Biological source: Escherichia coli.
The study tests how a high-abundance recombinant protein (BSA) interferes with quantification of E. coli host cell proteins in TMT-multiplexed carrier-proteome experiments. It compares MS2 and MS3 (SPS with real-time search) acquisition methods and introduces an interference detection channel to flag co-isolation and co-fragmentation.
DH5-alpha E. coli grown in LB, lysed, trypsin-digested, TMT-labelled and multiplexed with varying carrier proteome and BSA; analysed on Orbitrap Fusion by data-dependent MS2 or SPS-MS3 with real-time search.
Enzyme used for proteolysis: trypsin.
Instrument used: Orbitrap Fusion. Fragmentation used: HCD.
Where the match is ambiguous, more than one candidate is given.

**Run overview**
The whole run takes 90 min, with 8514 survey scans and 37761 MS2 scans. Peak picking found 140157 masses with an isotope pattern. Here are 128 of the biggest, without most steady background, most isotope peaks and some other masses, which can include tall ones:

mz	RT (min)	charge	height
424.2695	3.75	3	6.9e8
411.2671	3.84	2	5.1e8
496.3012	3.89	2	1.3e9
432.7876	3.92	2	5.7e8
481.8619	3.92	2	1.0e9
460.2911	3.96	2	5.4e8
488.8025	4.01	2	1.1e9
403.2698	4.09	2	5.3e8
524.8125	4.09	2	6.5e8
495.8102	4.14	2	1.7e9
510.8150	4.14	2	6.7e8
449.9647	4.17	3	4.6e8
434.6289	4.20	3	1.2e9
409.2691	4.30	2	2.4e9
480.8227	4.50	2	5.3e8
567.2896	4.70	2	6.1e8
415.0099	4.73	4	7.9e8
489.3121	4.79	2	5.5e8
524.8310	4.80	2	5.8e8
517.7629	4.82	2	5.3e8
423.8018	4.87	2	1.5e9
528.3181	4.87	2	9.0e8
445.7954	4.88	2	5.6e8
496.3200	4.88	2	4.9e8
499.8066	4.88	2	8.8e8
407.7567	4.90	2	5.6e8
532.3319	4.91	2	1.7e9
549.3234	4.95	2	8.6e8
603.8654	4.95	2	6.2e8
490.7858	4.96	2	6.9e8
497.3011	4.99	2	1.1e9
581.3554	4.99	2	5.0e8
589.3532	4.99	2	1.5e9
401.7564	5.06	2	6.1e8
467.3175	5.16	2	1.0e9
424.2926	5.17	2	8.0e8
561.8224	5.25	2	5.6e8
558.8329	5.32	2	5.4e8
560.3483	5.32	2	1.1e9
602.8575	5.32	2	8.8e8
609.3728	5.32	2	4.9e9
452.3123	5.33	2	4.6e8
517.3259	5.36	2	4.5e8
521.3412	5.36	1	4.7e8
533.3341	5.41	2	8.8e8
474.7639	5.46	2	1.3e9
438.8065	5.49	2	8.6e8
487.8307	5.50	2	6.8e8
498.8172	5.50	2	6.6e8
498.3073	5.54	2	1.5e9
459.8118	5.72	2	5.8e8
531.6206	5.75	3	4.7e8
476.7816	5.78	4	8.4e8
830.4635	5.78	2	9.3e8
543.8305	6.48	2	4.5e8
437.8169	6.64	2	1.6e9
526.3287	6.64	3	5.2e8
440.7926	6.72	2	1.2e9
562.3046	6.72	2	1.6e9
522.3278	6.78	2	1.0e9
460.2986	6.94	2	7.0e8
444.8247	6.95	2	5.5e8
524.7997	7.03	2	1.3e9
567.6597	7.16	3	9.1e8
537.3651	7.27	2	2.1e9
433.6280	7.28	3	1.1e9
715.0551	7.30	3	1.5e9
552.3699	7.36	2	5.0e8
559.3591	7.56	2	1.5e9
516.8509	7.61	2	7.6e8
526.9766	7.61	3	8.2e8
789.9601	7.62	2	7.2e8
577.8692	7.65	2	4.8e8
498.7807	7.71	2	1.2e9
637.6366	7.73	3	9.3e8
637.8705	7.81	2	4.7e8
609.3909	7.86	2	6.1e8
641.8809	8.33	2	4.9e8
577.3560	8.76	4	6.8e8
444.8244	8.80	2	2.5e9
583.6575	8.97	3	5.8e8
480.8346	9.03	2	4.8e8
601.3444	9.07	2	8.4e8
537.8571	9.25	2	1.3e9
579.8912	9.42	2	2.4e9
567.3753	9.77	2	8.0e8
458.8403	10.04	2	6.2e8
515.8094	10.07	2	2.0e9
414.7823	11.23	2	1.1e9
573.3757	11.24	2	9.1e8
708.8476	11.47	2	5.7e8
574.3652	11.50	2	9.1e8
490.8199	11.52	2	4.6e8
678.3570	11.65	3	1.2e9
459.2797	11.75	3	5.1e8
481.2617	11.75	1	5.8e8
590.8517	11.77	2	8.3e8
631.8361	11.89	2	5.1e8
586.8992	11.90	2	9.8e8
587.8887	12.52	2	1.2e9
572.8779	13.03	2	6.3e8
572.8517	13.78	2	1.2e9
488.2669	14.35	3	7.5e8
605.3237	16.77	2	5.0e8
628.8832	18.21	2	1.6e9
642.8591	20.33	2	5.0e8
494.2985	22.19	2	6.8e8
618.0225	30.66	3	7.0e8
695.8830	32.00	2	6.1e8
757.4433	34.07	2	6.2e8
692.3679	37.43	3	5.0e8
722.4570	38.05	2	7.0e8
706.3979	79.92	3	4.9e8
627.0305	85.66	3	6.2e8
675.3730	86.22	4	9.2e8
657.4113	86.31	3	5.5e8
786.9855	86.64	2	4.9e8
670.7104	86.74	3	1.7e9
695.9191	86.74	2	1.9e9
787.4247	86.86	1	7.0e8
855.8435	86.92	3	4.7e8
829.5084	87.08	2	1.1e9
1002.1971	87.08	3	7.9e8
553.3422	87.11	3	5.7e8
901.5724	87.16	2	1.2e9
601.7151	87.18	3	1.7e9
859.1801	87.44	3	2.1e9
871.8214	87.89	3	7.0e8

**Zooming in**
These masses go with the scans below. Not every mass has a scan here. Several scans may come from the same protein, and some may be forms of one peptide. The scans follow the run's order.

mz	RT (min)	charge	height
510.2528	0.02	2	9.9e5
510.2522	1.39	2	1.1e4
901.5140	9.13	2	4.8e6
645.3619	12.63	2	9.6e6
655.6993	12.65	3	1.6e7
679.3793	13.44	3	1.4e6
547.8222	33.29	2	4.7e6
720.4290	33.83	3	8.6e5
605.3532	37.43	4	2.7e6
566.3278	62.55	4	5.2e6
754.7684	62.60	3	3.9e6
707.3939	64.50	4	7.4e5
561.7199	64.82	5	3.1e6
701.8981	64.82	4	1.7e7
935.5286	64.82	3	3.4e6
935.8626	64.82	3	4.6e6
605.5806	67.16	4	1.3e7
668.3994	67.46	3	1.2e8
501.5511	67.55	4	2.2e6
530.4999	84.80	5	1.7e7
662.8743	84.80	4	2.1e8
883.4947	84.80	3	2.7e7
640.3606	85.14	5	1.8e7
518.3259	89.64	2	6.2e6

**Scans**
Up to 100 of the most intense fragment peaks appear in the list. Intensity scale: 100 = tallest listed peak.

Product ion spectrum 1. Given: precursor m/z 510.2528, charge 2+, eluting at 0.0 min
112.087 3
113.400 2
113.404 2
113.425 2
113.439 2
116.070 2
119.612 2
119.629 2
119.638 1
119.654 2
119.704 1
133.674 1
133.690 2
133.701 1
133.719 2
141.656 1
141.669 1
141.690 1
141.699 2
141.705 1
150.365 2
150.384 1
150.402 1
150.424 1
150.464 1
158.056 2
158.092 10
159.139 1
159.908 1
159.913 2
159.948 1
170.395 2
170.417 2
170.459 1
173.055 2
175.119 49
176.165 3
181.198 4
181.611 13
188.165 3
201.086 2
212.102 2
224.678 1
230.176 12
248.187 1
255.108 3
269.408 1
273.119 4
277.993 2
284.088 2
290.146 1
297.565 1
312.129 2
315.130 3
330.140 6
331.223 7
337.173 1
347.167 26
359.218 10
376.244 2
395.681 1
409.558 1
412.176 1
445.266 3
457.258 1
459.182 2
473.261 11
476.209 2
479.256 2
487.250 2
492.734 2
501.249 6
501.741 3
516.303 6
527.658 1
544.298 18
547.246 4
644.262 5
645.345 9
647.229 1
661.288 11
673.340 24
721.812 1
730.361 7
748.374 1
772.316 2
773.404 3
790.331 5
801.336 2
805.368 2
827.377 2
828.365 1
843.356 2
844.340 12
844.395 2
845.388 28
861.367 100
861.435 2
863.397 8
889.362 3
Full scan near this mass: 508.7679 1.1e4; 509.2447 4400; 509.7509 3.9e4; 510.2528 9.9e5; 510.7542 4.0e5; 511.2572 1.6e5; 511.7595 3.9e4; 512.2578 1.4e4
Explained peaks: y1 at 175.119; y2 at 290.146; y3 at 347.167; y4 at 476.209; y5 at 547.246; y6 at 661.288; b1 at 359.218; b2 at 473.261; b3 at 544.298; b4 at 673.340; b5 at 730.361; b6 at 845.388; y1-NH3 at 158.092; y2-NH3 at 273.119; y3-NH3 at 330.140; y4-NH3 at 459.182; y6-NH3 at 644.262; b6-H2O at 827.377; b6-NH3 at 828.365; a1 at 331.223; a2 at 445.266; a3 at 516.303; a4 at 645.345; parent-H2O++ at 501.249; parent-NH3++ at 501.741; int. GD at 173.055; int. AE at 201.086; int. NAE at 315.130; immonium R-NH3 at 112.087
Best candidate: [+229.1629]-ENAEGDR (high)
Source protein: Chaperone protein DnaK (dnaK, P0A6Z0)

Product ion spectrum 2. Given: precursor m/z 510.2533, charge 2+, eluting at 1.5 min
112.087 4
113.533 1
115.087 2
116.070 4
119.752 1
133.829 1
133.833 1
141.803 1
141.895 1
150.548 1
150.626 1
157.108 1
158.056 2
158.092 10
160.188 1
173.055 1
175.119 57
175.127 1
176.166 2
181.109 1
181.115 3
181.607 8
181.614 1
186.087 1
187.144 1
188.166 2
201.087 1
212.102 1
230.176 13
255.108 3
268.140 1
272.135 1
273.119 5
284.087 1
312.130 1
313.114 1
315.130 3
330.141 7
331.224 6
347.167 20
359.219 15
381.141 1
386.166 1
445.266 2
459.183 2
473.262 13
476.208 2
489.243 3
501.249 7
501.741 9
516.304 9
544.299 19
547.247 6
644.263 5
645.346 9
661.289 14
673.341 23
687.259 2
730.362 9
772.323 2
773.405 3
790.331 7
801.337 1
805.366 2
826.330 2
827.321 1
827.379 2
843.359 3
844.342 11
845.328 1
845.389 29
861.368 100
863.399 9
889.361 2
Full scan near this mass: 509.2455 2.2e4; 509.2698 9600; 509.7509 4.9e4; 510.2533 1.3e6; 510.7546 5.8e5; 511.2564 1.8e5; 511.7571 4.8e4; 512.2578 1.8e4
The same precursor as scan 1, but 2 min later. Shared peaks include scan 1's b4, b5, b6, y1, y3, y4, y5 and y6.
Explained peaks: y1 at 175.119; y3 at 347.167; y4 at 476.208; y5 at 547.247; y6 at 661.289; b1 at 359.219; b2 at 473.262; b3 at 544.299; b4 at 673.341; b5 at 730.362; b6 at 845.389; y1-H2O at 157.108; y1-NH3 at 158.092; y2-H2O at 272.135; y2-NH3 at 273.119; y3-NH3 at 330.141; y4-NH3 at 459.183; y6-NH3 at 644.263; b6-H2O at 827.379; a1 at 331.224; a2 at 445.266; a3 at 516.304; a4 at 645.346; parent-H2O++ at 501.249; parent-NH3++ at 501.741; int. GD at 173.055; int. NA at 186.087; int. AE at 201.087; int. NAE at 315.130; immonium R-NH3 at 112.087
Best candidate: [+229.1629]-ENAEGDR (high)
Source protein: Chaperone protein DnaK (dnaK, P0A6Z0)

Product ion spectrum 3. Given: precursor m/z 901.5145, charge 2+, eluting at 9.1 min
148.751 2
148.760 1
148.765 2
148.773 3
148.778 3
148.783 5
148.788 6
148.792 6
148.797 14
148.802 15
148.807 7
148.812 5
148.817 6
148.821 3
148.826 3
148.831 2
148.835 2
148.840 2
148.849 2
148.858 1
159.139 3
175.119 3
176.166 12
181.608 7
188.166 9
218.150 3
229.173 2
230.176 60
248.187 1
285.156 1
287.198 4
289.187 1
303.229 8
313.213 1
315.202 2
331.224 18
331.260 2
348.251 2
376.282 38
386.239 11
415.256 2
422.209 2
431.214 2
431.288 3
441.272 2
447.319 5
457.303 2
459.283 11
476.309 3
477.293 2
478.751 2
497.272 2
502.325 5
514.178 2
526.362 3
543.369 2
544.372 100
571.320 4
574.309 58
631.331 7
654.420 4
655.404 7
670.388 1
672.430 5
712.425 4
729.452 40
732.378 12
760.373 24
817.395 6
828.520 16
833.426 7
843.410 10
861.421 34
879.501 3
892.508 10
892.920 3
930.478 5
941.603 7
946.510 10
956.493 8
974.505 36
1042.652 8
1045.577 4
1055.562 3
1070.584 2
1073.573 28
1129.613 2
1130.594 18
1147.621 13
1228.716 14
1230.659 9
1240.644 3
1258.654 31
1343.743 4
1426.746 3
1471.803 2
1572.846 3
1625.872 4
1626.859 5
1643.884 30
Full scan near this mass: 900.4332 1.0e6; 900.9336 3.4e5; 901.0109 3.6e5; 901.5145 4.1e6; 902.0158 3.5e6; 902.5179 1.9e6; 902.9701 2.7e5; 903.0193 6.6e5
Explained peaks: y1 at 376.282; y2 at 447.319; y3 at 544.372; y4 at 672.430; y5 at 729.452; y6 at 828.520; y7 at 941.603; y8 at 1042.652; y10 at 1228.716; y11 at 1343.743; y12 at 1471.803; b1 at 331.224; b2 at 459.283; b3 at 574.309; b4 at 631.331; b5 at 760.373; b6 at 861.421; b7 at 974.505; b8 at 1073.573; b9 at 1130.594; b10 at 1258.654; b12 at 1426.746; y3-H2O at 526.362; y4-H2O at 654.420; y4-NH3 at 655.404; y5-NH3 at 712.425; b2-H2O at 441.272; b6-H2O at 843.410; b7-H2O at 956.493; b8-H2O at 1055.562; b10-H2O at 1240.644; a1 at 303.229; a2 at 431.288; a5 at 732.378; a6 at 833.426; a7 at 946.510; a8 at 1045.577; a10 at 1230.659; parent-H2O++ at 892.508; int. VGQ at 285.156
Best candidate: [+229.1629]-TQDGETLVGQPAK[+229.1629] (high)
Source protein: Chaperone protein DnaK (dnaK, P0A6Z0)

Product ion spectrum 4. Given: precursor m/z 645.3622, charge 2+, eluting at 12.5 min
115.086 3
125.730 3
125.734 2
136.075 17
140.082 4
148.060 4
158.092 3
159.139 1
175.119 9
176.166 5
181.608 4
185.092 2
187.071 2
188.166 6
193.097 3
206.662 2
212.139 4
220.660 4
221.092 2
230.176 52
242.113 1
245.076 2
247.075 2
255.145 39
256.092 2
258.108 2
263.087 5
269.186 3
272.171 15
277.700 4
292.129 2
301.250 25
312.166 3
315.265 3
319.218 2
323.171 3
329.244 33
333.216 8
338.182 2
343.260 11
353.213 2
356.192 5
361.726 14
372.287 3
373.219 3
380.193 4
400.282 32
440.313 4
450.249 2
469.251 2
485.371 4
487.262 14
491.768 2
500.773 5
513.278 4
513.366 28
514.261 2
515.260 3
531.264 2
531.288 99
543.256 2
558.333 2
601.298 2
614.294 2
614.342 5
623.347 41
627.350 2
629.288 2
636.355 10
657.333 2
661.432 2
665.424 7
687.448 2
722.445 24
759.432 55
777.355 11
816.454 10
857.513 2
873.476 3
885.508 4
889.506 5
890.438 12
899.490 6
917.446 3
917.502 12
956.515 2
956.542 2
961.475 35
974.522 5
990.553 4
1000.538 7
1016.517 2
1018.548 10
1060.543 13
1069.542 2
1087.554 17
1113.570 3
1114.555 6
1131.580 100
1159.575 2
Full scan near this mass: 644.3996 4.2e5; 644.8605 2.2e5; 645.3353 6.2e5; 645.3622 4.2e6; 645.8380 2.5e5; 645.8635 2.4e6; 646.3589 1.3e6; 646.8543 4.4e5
Explained peaks: y1 at 175.119; y2 at 272.171; y3 at 373.219; y5 at 531.288; y7 at 777.355; y8 at 890.438; y9 at 961.475; b1 at 329.244; b2 at 400.282; b3 at 513.366; b5 at 759.432; b6 at 816.454; b7 at 917.502; b8 at 1018.548; y1-NH3 at 158.092; y2-NH3 at 255.145; y3-NH3 at 356.192; y5-H2O at 513.278; y5-NH3 at 514.261; y6-NH3 at 629.288; b7-H2O at 899.490; b8-H2O at 1000.538; a1 at 301.250; a2 at 372.287; a3 at 485.371; a7 at 889.506; a8 at 990.553; parent-H2O++ at 636.355; int. MD at 247.075
Best candidate: [+229.1629]-VAIMDGTTPR (high)
Source protein: Chaperone protein DnaK (dnaK, P0A6Z0)

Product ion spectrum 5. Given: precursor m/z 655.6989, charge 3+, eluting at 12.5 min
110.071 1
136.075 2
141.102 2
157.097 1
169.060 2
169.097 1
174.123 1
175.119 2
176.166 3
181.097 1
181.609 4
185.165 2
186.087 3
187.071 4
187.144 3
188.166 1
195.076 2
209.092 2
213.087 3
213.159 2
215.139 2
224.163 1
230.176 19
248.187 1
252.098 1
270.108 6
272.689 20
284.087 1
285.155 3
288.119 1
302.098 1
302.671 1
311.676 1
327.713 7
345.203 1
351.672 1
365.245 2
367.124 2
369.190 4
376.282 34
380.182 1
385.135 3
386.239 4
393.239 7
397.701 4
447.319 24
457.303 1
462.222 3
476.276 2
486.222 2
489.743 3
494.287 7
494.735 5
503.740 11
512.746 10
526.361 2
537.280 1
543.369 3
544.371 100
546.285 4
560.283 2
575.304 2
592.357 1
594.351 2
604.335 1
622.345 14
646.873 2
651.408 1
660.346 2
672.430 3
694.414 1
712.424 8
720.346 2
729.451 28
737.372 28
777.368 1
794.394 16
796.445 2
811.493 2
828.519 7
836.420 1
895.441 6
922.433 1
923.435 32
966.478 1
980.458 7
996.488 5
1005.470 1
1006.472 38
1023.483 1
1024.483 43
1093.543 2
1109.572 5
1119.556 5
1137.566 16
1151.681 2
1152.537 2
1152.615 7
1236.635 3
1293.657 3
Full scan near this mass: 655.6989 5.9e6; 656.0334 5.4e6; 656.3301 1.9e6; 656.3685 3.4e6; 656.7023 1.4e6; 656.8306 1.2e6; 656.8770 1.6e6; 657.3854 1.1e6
Compared with scan 3, this peptide measures about 163.06 Da heavier. Recurring here: scan 3's y1, y2, y3, y4, y5 and y6. Shifted by that mass: that scan's b1 to 494.287 (b2 here), b2 to 622.345 (b3 here), b3 to 737.372 (b4 here), b4 to 794.394 (b5 here), b5 to 923.435 (b6 here).
Explained peaks: y1 at 376.282; y2 at 447.319; y2++ at 224.163; y3 at 544.371; y3++ at 272.689; y4 at 672.430; y5 at 729.451; y6 at 828.519; b1 at 393.239; b2 at 494.287; b3 at 622.345; b4 at 737.372; b5 at 794.394; b6 at 923.435; b7 at 1024.483; b8 at 1137.566; b9 at 1236.635; b10 at 1293.657; y3-H2O at 526.361; y5-NH3 at 712.424; y6-NH3 at 811.493; b2-H2O at 476.276; b3-H2O at 604.335; b4-NH3 at 720.346; b5-NH3 at 777.368; b7-H2O at 1006.472; b8-H2O at 1119.556; a1 at 365.245; a3 at 594.351; a6 at 895.441; a7 at 996.488; a8 at 1109.572; int. PA-CO at 141.102; int. VG at 157.097; int. GE-H2O at 169.060; int. PA at 169.097; int. LV-CO at 185.165; int. GQ at 186.087; int. GE at 187.071; int. TL-CO at 187.144; int. LV at 213.159; int. TL at 215.139; int. GET-H2O at 270.108; int. DGE-H2O at 284.087; int. VGQ at 285.155; int. GET at 288.119; int. DGE at 302.098; immonium Y at 136.075
Best candidate: [+229.1629]-YTQDGETLVGQPAK[+229.1629] (high)
Source protein: Chaperone protein DnaK (dnaK, P0A6Z0)

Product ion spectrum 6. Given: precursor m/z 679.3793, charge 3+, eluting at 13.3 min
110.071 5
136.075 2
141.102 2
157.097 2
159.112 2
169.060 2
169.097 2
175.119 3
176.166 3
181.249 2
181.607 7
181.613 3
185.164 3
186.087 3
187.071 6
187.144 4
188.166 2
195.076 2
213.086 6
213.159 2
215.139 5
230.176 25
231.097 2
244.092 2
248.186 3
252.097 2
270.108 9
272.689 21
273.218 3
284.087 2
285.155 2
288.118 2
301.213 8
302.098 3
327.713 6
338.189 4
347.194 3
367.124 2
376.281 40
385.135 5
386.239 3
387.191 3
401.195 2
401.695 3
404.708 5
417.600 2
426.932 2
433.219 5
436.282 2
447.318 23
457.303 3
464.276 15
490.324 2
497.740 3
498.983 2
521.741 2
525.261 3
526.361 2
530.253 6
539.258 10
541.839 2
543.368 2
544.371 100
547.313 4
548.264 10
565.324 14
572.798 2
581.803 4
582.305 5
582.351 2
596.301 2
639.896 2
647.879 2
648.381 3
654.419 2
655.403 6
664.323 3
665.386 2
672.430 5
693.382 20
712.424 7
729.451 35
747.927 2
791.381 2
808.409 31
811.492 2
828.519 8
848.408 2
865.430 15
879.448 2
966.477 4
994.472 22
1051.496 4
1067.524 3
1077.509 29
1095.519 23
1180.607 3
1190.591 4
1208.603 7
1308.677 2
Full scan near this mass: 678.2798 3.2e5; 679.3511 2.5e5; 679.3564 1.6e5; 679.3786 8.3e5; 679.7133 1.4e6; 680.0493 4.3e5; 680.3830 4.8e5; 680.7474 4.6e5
Against scan 5, the neutral mass is about 71.04 Da heavier. Shared peaks include scan 5's y1, y2, y3, y3++, y4, y5 and y6. Shifted by that mass: scan 5's b1 to 464.276 (b2 here), b2 to 565.324 (b3 here), b3 to 693.382 (b4 here), b4 to 808.409 (b5 here), b5 to 865.430 (b6 here).
Explained peaks: y1 at 376.281; y2 at 447.318; y3 at 544.371; y3++ at 272.689; y4 at 672.430; y5 at 729.451; y6 at 828.519; b1 at 301.213; b2 at 464.276; b3 at 565.324; b4 at 693.382; b5 at 808.409; b6 at 865.430; b7 at 994.472; b8 at 1095.519; b9 at 1208.603; y3-H2O at 526.361; y4-H2O at 654.419; y4-NH3 at 655.403; y5-NH3 at 712.424; y6-NH3 at 811.492; b3-H2O at 547.313; b5-NH3 at 791.381; b6-NH3 at 848.408; b8-H2O at 1077.509; b9-H2O at 1190.591; a1 at 273.218; a2 at 436.282; a4 at 665.386; a7 at 966.477; a8 at 1067.524; a9 at 1180.607; int. PA-CO at 141.102; int. VG at 157.097; int. GE-H2O at 169.060; int. PA at 169.097; int. LV-CO at 185.164; int. GQ at 186.087; int. GE at 187.071; int. TL-CO at 187.144; int. ET-H2O at 213.086; int. LV at 213.159; int. TL at 215.139; int. ET at 231.097; int. QD at 244.092; int. DGE-H2O at 284.087; int. DGE at 302.098; immonium Y at 136.075
Best candidate: [+229.1629]-AYTQDGETLVGQPAK[+229.1629] (high)
Source protein: Chaperone protein DnaK (dnaK, P0A6Z0)

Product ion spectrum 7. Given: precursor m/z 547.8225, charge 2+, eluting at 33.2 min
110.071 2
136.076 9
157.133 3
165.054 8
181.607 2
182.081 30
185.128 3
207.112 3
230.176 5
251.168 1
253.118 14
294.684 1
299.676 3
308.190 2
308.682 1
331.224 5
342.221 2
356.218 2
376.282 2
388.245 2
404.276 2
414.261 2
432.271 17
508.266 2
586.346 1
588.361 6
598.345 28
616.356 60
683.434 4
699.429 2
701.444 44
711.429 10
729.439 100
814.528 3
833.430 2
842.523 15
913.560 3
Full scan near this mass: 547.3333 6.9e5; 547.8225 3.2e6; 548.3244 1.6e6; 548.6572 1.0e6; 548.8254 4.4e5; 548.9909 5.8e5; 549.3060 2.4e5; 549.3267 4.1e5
Explained peaks: y1 at 182.081; y2 at 253.118; b1 at 331.224; b2 at 432.271; b4 at 616.356; b5 at 729.439; b6 at 842.523; b7 at 913.560; b2-H2O at 414.261; b4-H2O at 598.345; b5-H2O at 711.429; a2 at 404.276; a4 at 588.361; a5 at 701.444; a6 at 814.528; int. IA-CO at 157.133; int. IA at 185.128; immonium Y at 136.076
Best candidate: [+229.1629]-TTPSIIAY (high)
Source protein: Chaperone protein DnaK (dnaK, P0A6Z0)

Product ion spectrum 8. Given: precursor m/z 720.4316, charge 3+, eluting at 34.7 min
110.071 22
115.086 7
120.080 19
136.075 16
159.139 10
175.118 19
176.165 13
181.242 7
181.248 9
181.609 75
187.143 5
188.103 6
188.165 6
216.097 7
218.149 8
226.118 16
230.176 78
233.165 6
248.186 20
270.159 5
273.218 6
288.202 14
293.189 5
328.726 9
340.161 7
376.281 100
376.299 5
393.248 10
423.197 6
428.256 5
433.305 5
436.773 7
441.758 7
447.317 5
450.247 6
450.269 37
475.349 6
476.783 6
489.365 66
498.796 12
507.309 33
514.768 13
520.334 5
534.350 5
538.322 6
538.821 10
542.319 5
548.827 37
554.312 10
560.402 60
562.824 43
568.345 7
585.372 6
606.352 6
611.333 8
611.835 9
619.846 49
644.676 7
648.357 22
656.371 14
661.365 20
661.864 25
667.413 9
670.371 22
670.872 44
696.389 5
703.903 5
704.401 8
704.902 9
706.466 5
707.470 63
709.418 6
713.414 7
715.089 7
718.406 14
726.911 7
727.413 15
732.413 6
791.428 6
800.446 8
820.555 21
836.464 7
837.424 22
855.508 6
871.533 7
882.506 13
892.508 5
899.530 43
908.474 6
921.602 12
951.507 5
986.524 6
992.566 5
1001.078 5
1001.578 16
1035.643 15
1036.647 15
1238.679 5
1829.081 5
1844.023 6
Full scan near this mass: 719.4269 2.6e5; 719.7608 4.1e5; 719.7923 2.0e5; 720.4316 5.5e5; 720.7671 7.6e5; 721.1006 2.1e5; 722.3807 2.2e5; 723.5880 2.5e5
Explained peaks: y1 at 376.281; y2 at 489.365; y3 at 560.402; y4 at 707.470; y5 at 820.555; y6 at 921.602; y7 at 1035.643; b3 at 585.372; b3++ at 293.189; b5++ at 393.248; b6 at 899.530; b6++ at 450.269; b7++ at 498.796; b8++ at 562.824; b9 at 1238.679; b9++ at 619.846; b10++ at 670.371; b11++ at 726.911; b12++ at 800.446; b14++ at 892.508; b3-NH3 at 568.345; b4-NH3 at 667.413; b6-NH3 at 882.506; b6-NH3++ at 441.758; b8-NH3++ at 554.312; b9-NH3++ at 611.333; b10-H2O++ at 661.365; b10-NH3++ at 661.864; b11-NH3++ at 718.406; a6 at 871.533; int. TN-CO at 188.103; int. TN at 216.097; int. PQ at 226.118; int. NPQ at 340.161; immonium F at 120.080; b9-NH3++ isotope at 611.835; y7 isotope at 1036.647
Best candidate: [+229.1629]-RQAVTNPQNTLFAIK[+229.1629] (high)
Source protein: Chaperone protein DnaK (dnaK, P0A6Z0)

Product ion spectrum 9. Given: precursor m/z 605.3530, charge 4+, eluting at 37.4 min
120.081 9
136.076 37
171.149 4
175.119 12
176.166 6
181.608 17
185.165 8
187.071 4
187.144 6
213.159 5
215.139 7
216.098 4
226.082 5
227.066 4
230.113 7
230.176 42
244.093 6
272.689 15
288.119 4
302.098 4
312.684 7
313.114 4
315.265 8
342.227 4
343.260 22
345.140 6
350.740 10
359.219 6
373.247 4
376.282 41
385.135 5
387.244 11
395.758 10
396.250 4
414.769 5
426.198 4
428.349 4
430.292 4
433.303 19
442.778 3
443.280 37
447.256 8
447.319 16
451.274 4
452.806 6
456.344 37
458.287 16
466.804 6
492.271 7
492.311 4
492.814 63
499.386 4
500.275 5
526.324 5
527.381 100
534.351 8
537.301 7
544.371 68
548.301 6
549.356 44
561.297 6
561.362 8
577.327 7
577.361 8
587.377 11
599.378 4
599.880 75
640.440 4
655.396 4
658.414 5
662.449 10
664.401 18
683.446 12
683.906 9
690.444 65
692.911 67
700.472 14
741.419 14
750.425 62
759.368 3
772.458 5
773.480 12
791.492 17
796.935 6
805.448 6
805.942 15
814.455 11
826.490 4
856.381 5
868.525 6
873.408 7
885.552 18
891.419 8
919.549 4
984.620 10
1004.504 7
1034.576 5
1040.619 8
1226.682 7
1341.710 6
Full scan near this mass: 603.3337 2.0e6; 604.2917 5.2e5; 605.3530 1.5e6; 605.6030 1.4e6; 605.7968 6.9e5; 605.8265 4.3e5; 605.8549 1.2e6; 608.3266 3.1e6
Explained peaks: y1 at 175.119; y4 at 700.472; y4++ at 350.740; y5++ at 414.769; y6 at 885.552; y6++ at 443.280; y7 at 984.620; y7++ at 492.814; y8++ at 549.356; y9++ at 599.880; y10++ at 664.401; y11++ at 692.911; y12++ at 750.425; y13++ at 814.455; b1 at 343.260; b2 at 456.344; b3 at 527.381; b4 at 690.444; b5 at 791.492; b6 at 919.549; b7 at 1034.576; y4-NH3 at 683.446; y4-NH3++ at 342.227; y6-NH3 at 868.525; y10-H2O++ at 655.396; y11-H2O++ at 683.906; y12-H2O++ at 741.419; y13-H2O++ at 805.448; y13-NH3++ at 805.942; b5-H2O at 773.480; a1 at 315.265; a2 at 428.349; a3 at 499.386; a4 at 662.449; int. LV-CO at 185.165; int. GE at 187.071; int. TL-CO at 187.144; int. LV at 213.159; int. TL at 215.139; int. QD-CO at 216.098; int. TQ at 230.113; int. QD at 244.093; int. GET at 288.119; int. DGE at 302.098; int. TQD at 345.140; immonium Y at 136.076
Best candidate: [+229.1629]-IIAYTQDGETLVGQPAK[+229.1629]R (high)
Source protein: Chaperone protein DnaK (dnaK, P0A6Z0)

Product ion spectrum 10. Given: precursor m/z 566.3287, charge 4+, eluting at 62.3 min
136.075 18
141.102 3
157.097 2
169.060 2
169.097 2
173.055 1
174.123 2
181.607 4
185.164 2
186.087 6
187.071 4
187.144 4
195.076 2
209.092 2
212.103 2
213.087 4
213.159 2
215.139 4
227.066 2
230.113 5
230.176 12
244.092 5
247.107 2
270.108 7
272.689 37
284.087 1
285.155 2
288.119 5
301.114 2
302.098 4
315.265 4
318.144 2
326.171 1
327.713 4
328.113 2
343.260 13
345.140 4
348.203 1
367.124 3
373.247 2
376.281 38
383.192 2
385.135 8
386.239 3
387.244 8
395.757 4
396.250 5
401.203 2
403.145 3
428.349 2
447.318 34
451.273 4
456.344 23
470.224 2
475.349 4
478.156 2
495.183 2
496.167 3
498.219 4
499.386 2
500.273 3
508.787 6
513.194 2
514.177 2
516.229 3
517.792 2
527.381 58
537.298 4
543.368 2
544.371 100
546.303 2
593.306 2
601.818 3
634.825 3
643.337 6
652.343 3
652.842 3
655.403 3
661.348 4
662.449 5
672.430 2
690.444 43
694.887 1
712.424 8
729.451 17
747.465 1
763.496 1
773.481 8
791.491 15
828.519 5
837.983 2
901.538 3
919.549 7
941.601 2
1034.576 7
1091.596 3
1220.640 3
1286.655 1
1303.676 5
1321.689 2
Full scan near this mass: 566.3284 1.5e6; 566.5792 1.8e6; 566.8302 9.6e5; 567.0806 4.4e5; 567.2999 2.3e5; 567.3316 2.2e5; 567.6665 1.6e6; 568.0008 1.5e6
Compared with scan 9, this peptide measures about 156.10 Da lighter. The peaks in common include that scan's b1, b2, b3, b4, b5, b6 and b7. Shifted by that mass, divided by the ion's charge: that scan's y4 to 544.371 (y3 here), y4++ to 272.689 (y3++ here), y6 to 729.451 (y5 here), y7 to 828.519 (y6 here).
Explained peaks: y1 at 376.281; y2 at 447.318; y3 at 544.371; y3++ at 272.689; y4 at 672.430; y5 at 729.451; y6 at 828.519; y7 at 941.601; b1 at 343.260; b2 at 456.344; b3 at 527.381; b4 at 690.444; b5 at 791.491; b6 at 919.549; b7 at 1034.576; b8 at 1091.596; b9 at 1220.640; b10 at 1321.689; y4-NH3 at 655.403; y5-NH3 at 712.424; b5-H2O at 773.481; b6-H2O at 901.538; b10-H2O at 1303.676; a1 at 315.265; a2 at 428.349; a3 at 499.386; a4 at 662.449; a5 at 763.496; int. PA-CO at 141.102; int. VG at 157.097; int. GE-H2O at 169.060; int. PA at 169.097; int. DG at 173.055; int. LV-CO at 185.164; int. GQ at 186.087; int. GE at 187.071; int. TL-CO at 187.144; int. TQ-H2O at 212.103; int. LV at 213.159; int. TL at 215.139; int. TQ at 230.113; int. QD at 244.092; int. GET-H2O at 270.108; int. DGE-H2O at 284.087; int. VGQ at 285.155; int. GET at 288.119; int. QDG at 301.114; int. DGE at 302.098; int. TQD at 345.140; int. GETL at 401.203; immonium Y at 136.075
Best candidate: [+229.1629]-IIAYTQDGETLVGQPAK[+229.1629] (high)
Source protein: Chaperone protein DnaK (dnaK, P0A6Z0)

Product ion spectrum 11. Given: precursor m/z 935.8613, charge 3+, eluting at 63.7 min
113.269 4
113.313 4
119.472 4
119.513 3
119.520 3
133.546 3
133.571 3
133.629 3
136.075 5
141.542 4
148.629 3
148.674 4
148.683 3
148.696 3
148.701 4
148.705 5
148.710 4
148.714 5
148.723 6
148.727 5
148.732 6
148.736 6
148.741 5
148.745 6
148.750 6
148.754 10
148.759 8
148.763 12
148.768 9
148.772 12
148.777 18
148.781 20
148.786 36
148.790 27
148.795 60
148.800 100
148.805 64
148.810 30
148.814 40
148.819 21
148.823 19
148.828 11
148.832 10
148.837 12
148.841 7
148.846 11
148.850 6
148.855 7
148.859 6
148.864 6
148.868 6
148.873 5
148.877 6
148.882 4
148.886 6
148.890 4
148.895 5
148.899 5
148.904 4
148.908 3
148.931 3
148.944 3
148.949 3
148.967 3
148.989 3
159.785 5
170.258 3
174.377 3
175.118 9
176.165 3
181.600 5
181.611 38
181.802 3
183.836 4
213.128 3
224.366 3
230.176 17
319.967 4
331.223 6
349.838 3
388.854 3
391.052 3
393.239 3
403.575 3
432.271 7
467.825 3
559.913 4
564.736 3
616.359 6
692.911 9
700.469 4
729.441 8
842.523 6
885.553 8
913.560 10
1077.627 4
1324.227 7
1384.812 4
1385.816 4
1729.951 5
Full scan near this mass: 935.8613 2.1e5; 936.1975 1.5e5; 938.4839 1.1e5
Explained peaks: y1 at 175.118; y4 at 700.469; y6 at 885.553; y11 at 1384.812; y11++ at 692.911; b1 at 331.223; b2 at 432.271; b4 at 616.359; b5 at 729.441; b6 at 842.523; b7 at 913.560; immonium Y at 136.075; y11 isotope at 1385.816
Best candidate: [+229.1629]-TTPSIIAYTQDGETLVGQPAK[+229.1629]R via the M+1 peak (low); alternatively [+229.1629]-TTPSIIAYTQ[+0.9840]DGETLVGQPAK[+229.1629]R (very low)
Source protein: Chaperone protein DnaK (dnaK, P0A6Z0), if the peptide is right

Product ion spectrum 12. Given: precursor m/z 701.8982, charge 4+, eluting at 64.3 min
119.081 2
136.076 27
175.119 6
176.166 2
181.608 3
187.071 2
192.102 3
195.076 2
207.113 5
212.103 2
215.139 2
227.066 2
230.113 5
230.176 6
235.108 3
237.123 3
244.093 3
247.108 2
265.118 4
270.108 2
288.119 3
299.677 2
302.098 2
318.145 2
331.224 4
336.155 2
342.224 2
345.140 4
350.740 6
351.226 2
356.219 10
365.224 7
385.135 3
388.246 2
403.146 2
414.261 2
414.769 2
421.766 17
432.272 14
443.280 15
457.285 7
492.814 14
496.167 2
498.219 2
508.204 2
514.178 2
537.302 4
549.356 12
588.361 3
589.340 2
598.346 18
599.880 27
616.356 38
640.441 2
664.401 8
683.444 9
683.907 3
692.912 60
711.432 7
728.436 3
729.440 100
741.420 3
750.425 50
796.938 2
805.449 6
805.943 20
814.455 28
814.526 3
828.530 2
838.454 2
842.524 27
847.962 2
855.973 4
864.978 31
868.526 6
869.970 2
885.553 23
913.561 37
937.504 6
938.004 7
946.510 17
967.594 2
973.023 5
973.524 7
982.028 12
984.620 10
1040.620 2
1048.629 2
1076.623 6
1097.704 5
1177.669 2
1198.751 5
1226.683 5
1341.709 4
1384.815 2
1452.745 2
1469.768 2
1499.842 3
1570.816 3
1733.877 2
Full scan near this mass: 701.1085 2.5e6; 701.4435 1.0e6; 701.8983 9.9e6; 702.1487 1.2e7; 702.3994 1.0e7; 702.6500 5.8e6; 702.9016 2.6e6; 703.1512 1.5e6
Relative to scan 9, this peptide measures about 386.18 Da heavier. The peaks in common include that scan's y7, y7++, y8++, y9++, y10++, y11++, y12++ and y13++. Shifted by that mass: that scan's b1 to 729.440 (b5 here), b2 to 842.524 (b6 here), b3 to 913.561 (b7 here), b4 to 1076.623 (b8 here), b5 to 1177.669 (b9 here).
Explained peaks: y1 at 175.119; y4++ at 350.740; y5 at 828.530; y5++ at 414.769; y6 at 885.553; y6++ at 443.280; y7 at 984.620; y7++ at 492.814; y8 at 1097.704; y8++ at 549.356; y9 at 1198.751; y9++ at 599.880; y10++ at 664.401; y11 at 1384.815; y11++ at 692.912; y12 at 1499.842; y12++ at 750.425; y13++ at 814.455; y14++ at 864.978; y15++ at 946.510; y16++ at 982.028; b1 at 331.224; b2 at 432.272; b4 at 616.356; b5 at 729.440; b6 at 842.524; b7 at 913.561; b8 at 1076.623; b9 at 1177.669; y4-NH3 at 683.444; y4-NH3++ at 342.224; y6-NH3 at 868.526; y7-NH3 at 967.594; y11-H2O++ at 683.907; y12-H2O++ at 741.420; y13-H2O++ at 805.449; y13-NH3++ at 805.943; y14-H2O++ at 855.973; y15-H2O++ at 937.504; y15-NH3++ at 938.004; y16-H2O++ at 973.023; y16-NH3++ at 973.524; b2-H2O at 414.261; b4-H2O at 598.346; b5-H2O at 711.432; a4 at 588.361; a6 at 814.526; a8 at 1048.629; int. GE at 187.071; int. AY-CO at 207.113; int. TQ-H2O at 212.103; int. TL at 215.139; int. TQ at 230.113; int. AY at 235.108; int. YT-CO at 237.123; int. QD at 244.093; int. YT-H2O at 247.108; int. YT at 265.118; int. GET-H2O at 270.108; int. GET at 288.119; int. DGE at 302.098; int. AYT-H2O at 318.145; int. AYT at 336.155; int. TQD at 345.140; int. DGET at 403.146; int. YTQD at 508.204; immonium Y at 136.076
Best candidate: [+229.1629]-TTPSIIAYTQDGETLVGQPAK[+229.1629]R (high)
Source protein: Chaperone protein DnaK (dnaK, P0A6Z0)

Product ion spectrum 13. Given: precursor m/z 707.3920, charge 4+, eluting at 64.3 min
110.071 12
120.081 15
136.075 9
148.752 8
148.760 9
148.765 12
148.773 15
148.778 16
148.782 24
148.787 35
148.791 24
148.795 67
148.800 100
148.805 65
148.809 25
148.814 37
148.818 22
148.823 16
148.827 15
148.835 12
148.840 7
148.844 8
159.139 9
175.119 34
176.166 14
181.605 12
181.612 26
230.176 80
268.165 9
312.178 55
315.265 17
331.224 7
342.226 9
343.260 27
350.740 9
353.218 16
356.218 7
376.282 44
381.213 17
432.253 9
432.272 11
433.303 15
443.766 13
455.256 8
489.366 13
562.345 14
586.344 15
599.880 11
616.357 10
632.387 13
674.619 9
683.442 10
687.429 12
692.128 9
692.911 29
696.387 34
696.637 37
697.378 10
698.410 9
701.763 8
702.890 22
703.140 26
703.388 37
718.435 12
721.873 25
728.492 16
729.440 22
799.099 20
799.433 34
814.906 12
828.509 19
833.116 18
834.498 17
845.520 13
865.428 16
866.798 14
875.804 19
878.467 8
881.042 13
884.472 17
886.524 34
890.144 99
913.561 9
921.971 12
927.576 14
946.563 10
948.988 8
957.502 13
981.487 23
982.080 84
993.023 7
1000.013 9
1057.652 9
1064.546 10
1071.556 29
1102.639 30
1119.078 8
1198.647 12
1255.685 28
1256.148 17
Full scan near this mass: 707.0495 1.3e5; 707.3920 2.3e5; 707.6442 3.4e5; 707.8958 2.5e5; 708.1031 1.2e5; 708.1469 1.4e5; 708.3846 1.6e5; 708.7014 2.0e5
Explained peaks: y1 at 175.119; y4++ at 350.740; y9++ at 599.880; y11++ at 692.911; y15++ at 957.502; y16++ at 993.023; y20+++ at 799.099; b1 at 331.224; b2 at 432.272; b4 at 616.357; b5 at 729.440; b7 at 913.561; y4-NH3 at 683.442; y4-NH3++ at 342.226; y15-NH3++ at 948.988; parent-H2O++++ at 702.890; parent-NH3++++ at 703.140; immonium Y at 136.075; parent-NH3++++ isotope at 703.388; y20+++ isotope at 799.433
Best candidate: [+229.1629]-TTPSIIAYTQDGETLVGQPAK[+229.1629]R, carrying a sodium ion in place of a proton (+21.982 Da) at an undetermined site (low)
Source protein: Chaperone protein DnaK (dnaK, P0A6Z0), if the peptide is right

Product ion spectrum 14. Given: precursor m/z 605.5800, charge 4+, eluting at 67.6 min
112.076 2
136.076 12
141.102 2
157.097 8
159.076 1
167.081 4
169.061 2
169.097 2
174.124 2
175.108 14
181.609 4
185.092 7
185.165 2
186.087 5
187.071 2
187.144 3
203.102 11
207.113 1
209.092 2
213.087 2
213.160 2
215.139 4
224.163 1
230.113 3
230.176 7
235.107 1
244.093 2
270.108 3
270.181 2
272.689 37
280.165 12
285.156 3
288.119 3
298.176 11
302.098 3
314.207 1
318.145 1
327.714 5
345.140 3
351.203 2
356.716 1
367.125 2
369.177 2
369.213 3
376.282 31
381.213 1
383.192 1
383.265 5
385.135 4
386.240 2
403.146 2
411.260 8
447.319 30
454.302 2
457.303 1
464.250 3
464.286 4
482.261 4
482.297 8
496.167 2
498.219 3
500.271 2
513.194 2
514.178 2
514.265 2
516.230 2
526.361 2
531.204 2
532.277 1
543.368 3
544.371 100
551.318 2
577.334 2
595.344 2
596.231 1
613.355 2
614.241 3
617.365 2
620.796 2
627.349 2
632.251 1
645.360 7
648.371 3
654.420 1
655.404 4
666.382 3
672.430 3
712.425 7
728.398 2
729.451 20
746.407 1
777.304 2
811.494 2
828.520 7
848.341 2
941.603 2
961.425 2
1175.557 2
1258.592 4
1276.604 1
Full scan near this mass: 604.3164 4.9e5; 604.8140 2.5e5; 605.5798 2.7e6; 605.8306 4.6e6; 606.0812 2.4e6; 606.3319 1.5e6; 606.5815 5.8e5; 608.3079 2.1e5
Compared with scan 10, the neutral mass is about 157.01 Da heavier. The peaks in common include that scan's y1, y2, y3, y3++, y4, y5, y6 and y7. Shifted by that mass: scan 10's b1 to 500.271 (b5 here), b2 to 613.355 (b6 here).
Explained peaks: y1 at 376.282; y2 at 447.319; y2++ at 224.163; y3 at 544.371; y3++ at 272.689; y4 at 672.430; y5 at 729.451; y6 at 828.520; y7 at 941.603; b2 at 203.102; b5 at 500.271; b6 at 613.355; y3-H2O at 526.361; y4-H2O at 654.420; y4-NH3 at 655.404; y5-NH3 at 712.425; y5-NH3++ at 356.716; y6-NH3 at 811.494; y9-H2O++ at 577.334; b2-H2O at 185.092; b4-H2O at 369.177; b5-H2O at 482.261; b6-H2O at 595.344; b7-H2O at 666.382; a2 at 175.108; int. PA-CO at 141.102; int. VG at 157.097; int. GE-CO at 159.076; int. GE-H2O at 169.061; int. PA at 169.097; int. LV-CO at 185.165; int. GQ at 186.087; int. GE at 187.071; int. TL-CO at 187.144; int. AY-CO at 207.113; int. LV at 213.160; int. TL at 215.139; int. TQ at 230.113; int. AY at 235.107; int. QD at 244.093; int. GET-H2O at 270.108; int. LVG at 270.181; int. PSI-H2O at 280.165; int. VGQ at 285.156; int. GET at 288.119; int. PSI at 298.176; int. DGE at 302.098; int. SII at 314.207; immonium Y at 136.076
Best candidate: TTPSIIAYTQDGETLVGQPAK[+229.1629] (high)
Source protein: Chaperone protein DnaK (dnaK, P0A6Z0)

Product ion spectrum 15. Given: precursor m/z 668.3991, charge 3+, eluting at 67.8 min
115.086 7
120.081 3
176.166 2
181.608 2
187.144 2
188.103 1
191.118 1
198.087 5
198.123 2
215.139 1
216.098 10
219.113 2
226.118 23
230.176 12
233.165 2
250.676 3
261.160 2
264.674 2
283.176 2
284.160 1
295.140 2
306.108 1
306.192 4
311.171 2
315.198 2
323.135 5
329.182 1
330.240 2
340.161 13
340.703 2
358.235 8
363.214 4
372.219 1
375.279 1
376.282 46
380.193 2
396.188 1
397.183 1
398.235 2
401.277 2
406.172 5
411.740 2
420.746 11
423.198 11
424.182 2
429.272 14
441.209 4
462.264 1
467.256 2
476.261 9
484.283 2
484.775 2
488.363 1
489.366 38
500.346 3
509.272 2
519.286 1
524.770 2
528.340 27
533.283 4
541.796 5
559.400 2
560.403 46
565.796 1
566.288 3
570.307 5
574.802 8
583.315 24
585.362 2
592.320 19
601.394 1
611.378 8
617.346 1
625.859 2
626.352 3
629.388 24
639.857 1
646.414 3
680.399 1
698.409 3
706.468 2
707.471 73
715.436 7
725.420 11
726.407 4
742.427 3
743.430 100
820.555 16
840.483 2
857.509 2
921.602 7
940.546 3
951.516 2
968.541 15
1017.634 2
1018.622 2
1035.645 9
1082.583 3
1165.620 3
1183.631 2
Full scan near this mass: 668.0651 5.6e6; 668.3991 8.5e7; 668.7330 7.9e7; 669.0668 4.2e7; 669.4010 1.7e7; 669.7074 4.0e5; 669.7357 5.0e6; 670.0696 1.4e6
Relative to scan 8, the neutral mass is about 156.10 Da lighter. Recurring here: that scan's y1, y2, y3, y4, y5, y6 and y7. Moved by the same mass: scan 8's b3 to 429.272 (b2 here), b6 to 743.430 (b5 here), b9 to 1082.583 (b8 here).
Explained peaks: y1 at 376.282; y2 at 489.366; y3 at 560.403; y4 at 707.471; y5 at 820.555; y6 at 921.602; y7 at 1035.645; b1 at 358.235; b2 at 429.272; b3 at 528.340; b4 at 629.388; b5 at 743.430; b6 at 840.483; b7 at 968.541; b8 at 1082.583; b9 at 1183.631; y7-H2O at 1017.634; y7-NH3 at 1018.622; b4-H2O at 611.378; b5-H2O at 725.420; b5-NH3 at 726.407; b7-NH3 at 951.516; b9-H2O at 1165.620; a1 at 330.240; a2 at 401.277; a3 at 500.346; a4 at 601.394; a5 at 715.436; a7 at 940.546; int. TL-CO at 187.144; int. TN-CO at 188.103; int. FA-CO at 191.118; int. TN-H2O at 198.087; int. PQ-CO at 198.123; int. TL at 215.139; int. TN at 216.098; int. FA at 219.113; int. PQ at 226.118; int. LF-CO at 233.165; int. LF at 261.160; int. NTL-H2O at 311.171; int. NTL at 329.182; int. NPQ at 340.161; int. TNPQ at 441.209; immonium F at 120.081
Best candidate: [+229.1629]-QAVTNPQNTLFAIK[+229.1629] (high)
Source protein: Chaperone protein DnaK (dnaK, P0A6Z0)

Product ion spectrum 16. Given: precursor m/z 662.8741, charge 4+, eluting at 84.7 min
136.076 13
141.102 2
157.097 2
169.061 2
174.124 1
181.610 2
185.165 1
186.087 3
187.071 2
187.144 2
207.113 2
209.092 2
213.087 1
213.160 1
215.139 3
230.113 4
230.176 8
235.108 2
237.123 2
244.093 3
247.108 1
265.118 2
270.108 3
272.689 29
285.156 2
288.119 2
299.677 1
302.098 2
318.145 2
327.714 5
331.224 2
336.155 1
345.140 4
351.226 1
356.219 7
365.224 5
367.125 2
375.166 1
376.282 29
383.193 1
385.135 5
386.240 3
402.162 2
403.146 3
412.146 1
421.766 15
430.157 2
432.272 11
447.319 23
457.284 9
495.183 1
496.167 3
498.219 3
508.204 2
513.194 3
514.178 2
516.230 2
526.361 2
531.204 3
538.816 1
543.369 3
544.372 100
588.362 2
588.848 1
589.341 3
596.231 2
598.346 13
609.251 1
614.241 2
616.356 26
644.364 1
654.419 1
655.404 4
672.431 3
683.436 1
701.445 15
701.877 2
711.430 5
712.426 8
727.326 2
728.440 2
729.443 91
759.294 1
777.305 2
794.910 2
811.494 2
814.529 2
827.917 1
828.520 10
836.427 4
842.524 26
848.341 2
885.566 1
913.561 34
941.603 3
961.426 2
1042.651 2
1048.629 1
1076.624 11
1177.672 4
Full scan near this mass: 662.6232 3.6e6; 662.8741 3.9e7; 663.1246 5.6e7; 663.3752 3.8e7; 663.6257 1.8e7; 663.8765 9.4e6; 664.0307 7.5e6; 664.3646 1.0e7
Against scan 14, this peptide measures about 229.18 Da heavier. Recurring here: that scan's y1, y2, y3, y3++, y4, y6 and y7. Moved by the same mass: that scan's b2 to 432.272, b5 to 729.443, b6 to 842.524.
Explained peaks: y1 at 376.282; y2 at 447.319; y3 at 544.372; y3++ at 272.689; y4 at 672.431; y5++ at 365.224; y6 at 828.520; y7 at 941.603; y8 at 1042.651; b1 at 331.224; b2 at 432.272; b4 at 616.356; b5 at 729.443; b6 at 842.524; b7 at 913.561; b8 at 1076.624; b9 at 1177.672; y3-H2O at 526.361; y4-H2O at 654.419; y4-NH3 at 655.404; y5-NH3 at 712.426; y6-NH3 at 811.494; b4-H2O at 598.346; b5-H2O at 711.430; a4 at 588.362; a5 at 701.445; a6 at 814.529; a7 at 885.566; a8 at 1048.629; int. VG at 157.097; int. GE-H2O at 169.061; int. LV-CO at 185.165; int. GQ at 186.087; int. GE at 187.071; int. TL-CO at 187.144; int. AY-CO at 207.113; int. LV at 213.160; int. TL at 215.139; int. TQ at 230.113; int. AY at 235.108; int. QD at 244.093; immonium Y at 136.076
Best candidate: [+229.1629]-TTPSIIAYTQDGETLVGQPAK[+229.1629] (high)
Source protein: Chaperone protein DnaK (dnaK, P0A6Z0)

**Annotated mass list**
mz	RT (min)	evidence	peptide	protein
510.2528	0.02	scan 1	[+229.1629]-ENAEGDR	dnaK
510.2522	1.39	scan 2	[+229.1629]-ENAEGDR	dnaK
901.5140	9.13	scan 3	[+229.1629]-TQDGETLVGQPAK[+229.1629]	dnaK
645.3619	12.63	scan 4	[+229.1629]-VAIMDGTTPR	dnaK
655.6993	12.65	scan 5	[+229.1629]-YTQDGETLVGQPAK[+229.1629]	dnaK
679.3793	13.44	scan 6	[+229.1629]-AYTQDGETLVGQPAK[+229.1629]	dnaK
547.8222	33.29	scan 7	[+229.1629]-TTPSIIAY	dnaK
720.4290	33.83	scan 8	[+229.1629]-RQAVTNPQNTLFAIK[+229.1629]	dnaK
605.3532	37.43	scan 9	[+229.1629]-IIAYTQDGETLVGQPAK[+229.1629]R	dnaK
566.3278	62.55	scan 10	[+229.1629]-IIAYTQDGETLVGQPAK[+229.1629]	dnaK
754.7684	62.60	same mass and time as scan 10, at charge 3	[+229.1629]-IIAYTQDGETLVGQPAK[+229.1629]	dnaK
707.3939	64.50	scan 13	[+229.1629]-TTPSIIAYTQDGETLVGQPAK[+229.1629]R with a sodium ion in place of a proton (+21.982 Da); the site is not settled (only a guess)	dnaK, if the peptide is right
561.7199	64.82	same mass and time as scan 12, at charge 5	[+229.1629]-TTPSIIAYTQDGETLVGQPAK[+229.1629]R	dnaK
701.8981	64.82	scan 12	[+229.1629]-TTPSIIAYTQDGETLVGQPAK[+229.1629]R	dnaK
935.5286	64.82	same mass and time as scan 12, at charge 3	[+229.1629]-TTPSIIAYTQDGETLVGQPAK[+229.1629]R	dnaK
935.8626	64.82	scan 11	[+229.1629]-TTPSIIAYTQDGETLVGQPAK[+229.1629]R via the M+1 peak (uncertain)	dnaK, if the peptide is right
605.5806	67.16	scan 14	TTPSIIAYTQDGETLVGQPAK[+229.1629]	dnaK
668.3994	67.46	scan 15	[+229.1629]-QAVTNPQNTLFAIK[+229.1629]	dnaK
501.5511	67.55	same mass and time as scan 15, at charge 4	[+229.1629]-QAVTNPQNTLFAIK[+229.1629]	dnaK
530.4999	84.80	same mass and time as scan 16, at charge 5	[+229.1629]-TTPSIIAYTQDGETLVGQPAK[+229.1629]	dnaK
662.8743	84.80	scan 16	[+229.1629]-TTPSIIAYTQDGETLVGQPAK[+229.1629]	dnaK
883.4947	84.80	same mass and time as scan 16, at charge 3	[+229.1629]-TTPSIIAYTQDGETLVGQPAK[+229.1629]	dnaK
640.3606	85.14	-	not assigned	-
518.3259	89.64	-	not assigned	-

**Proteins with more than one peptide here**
- Scans 1, 2, 3, 4, 5, 6, 7, 8, 9, 10, 12, 14, 15 and 16: 12 peptides of Chaperone protein DnaK (dnaK, P0A6Z0). These scans cover residues 16-25 and 28-70 of its 638 residues. Scans 11 and 13 may belong here too.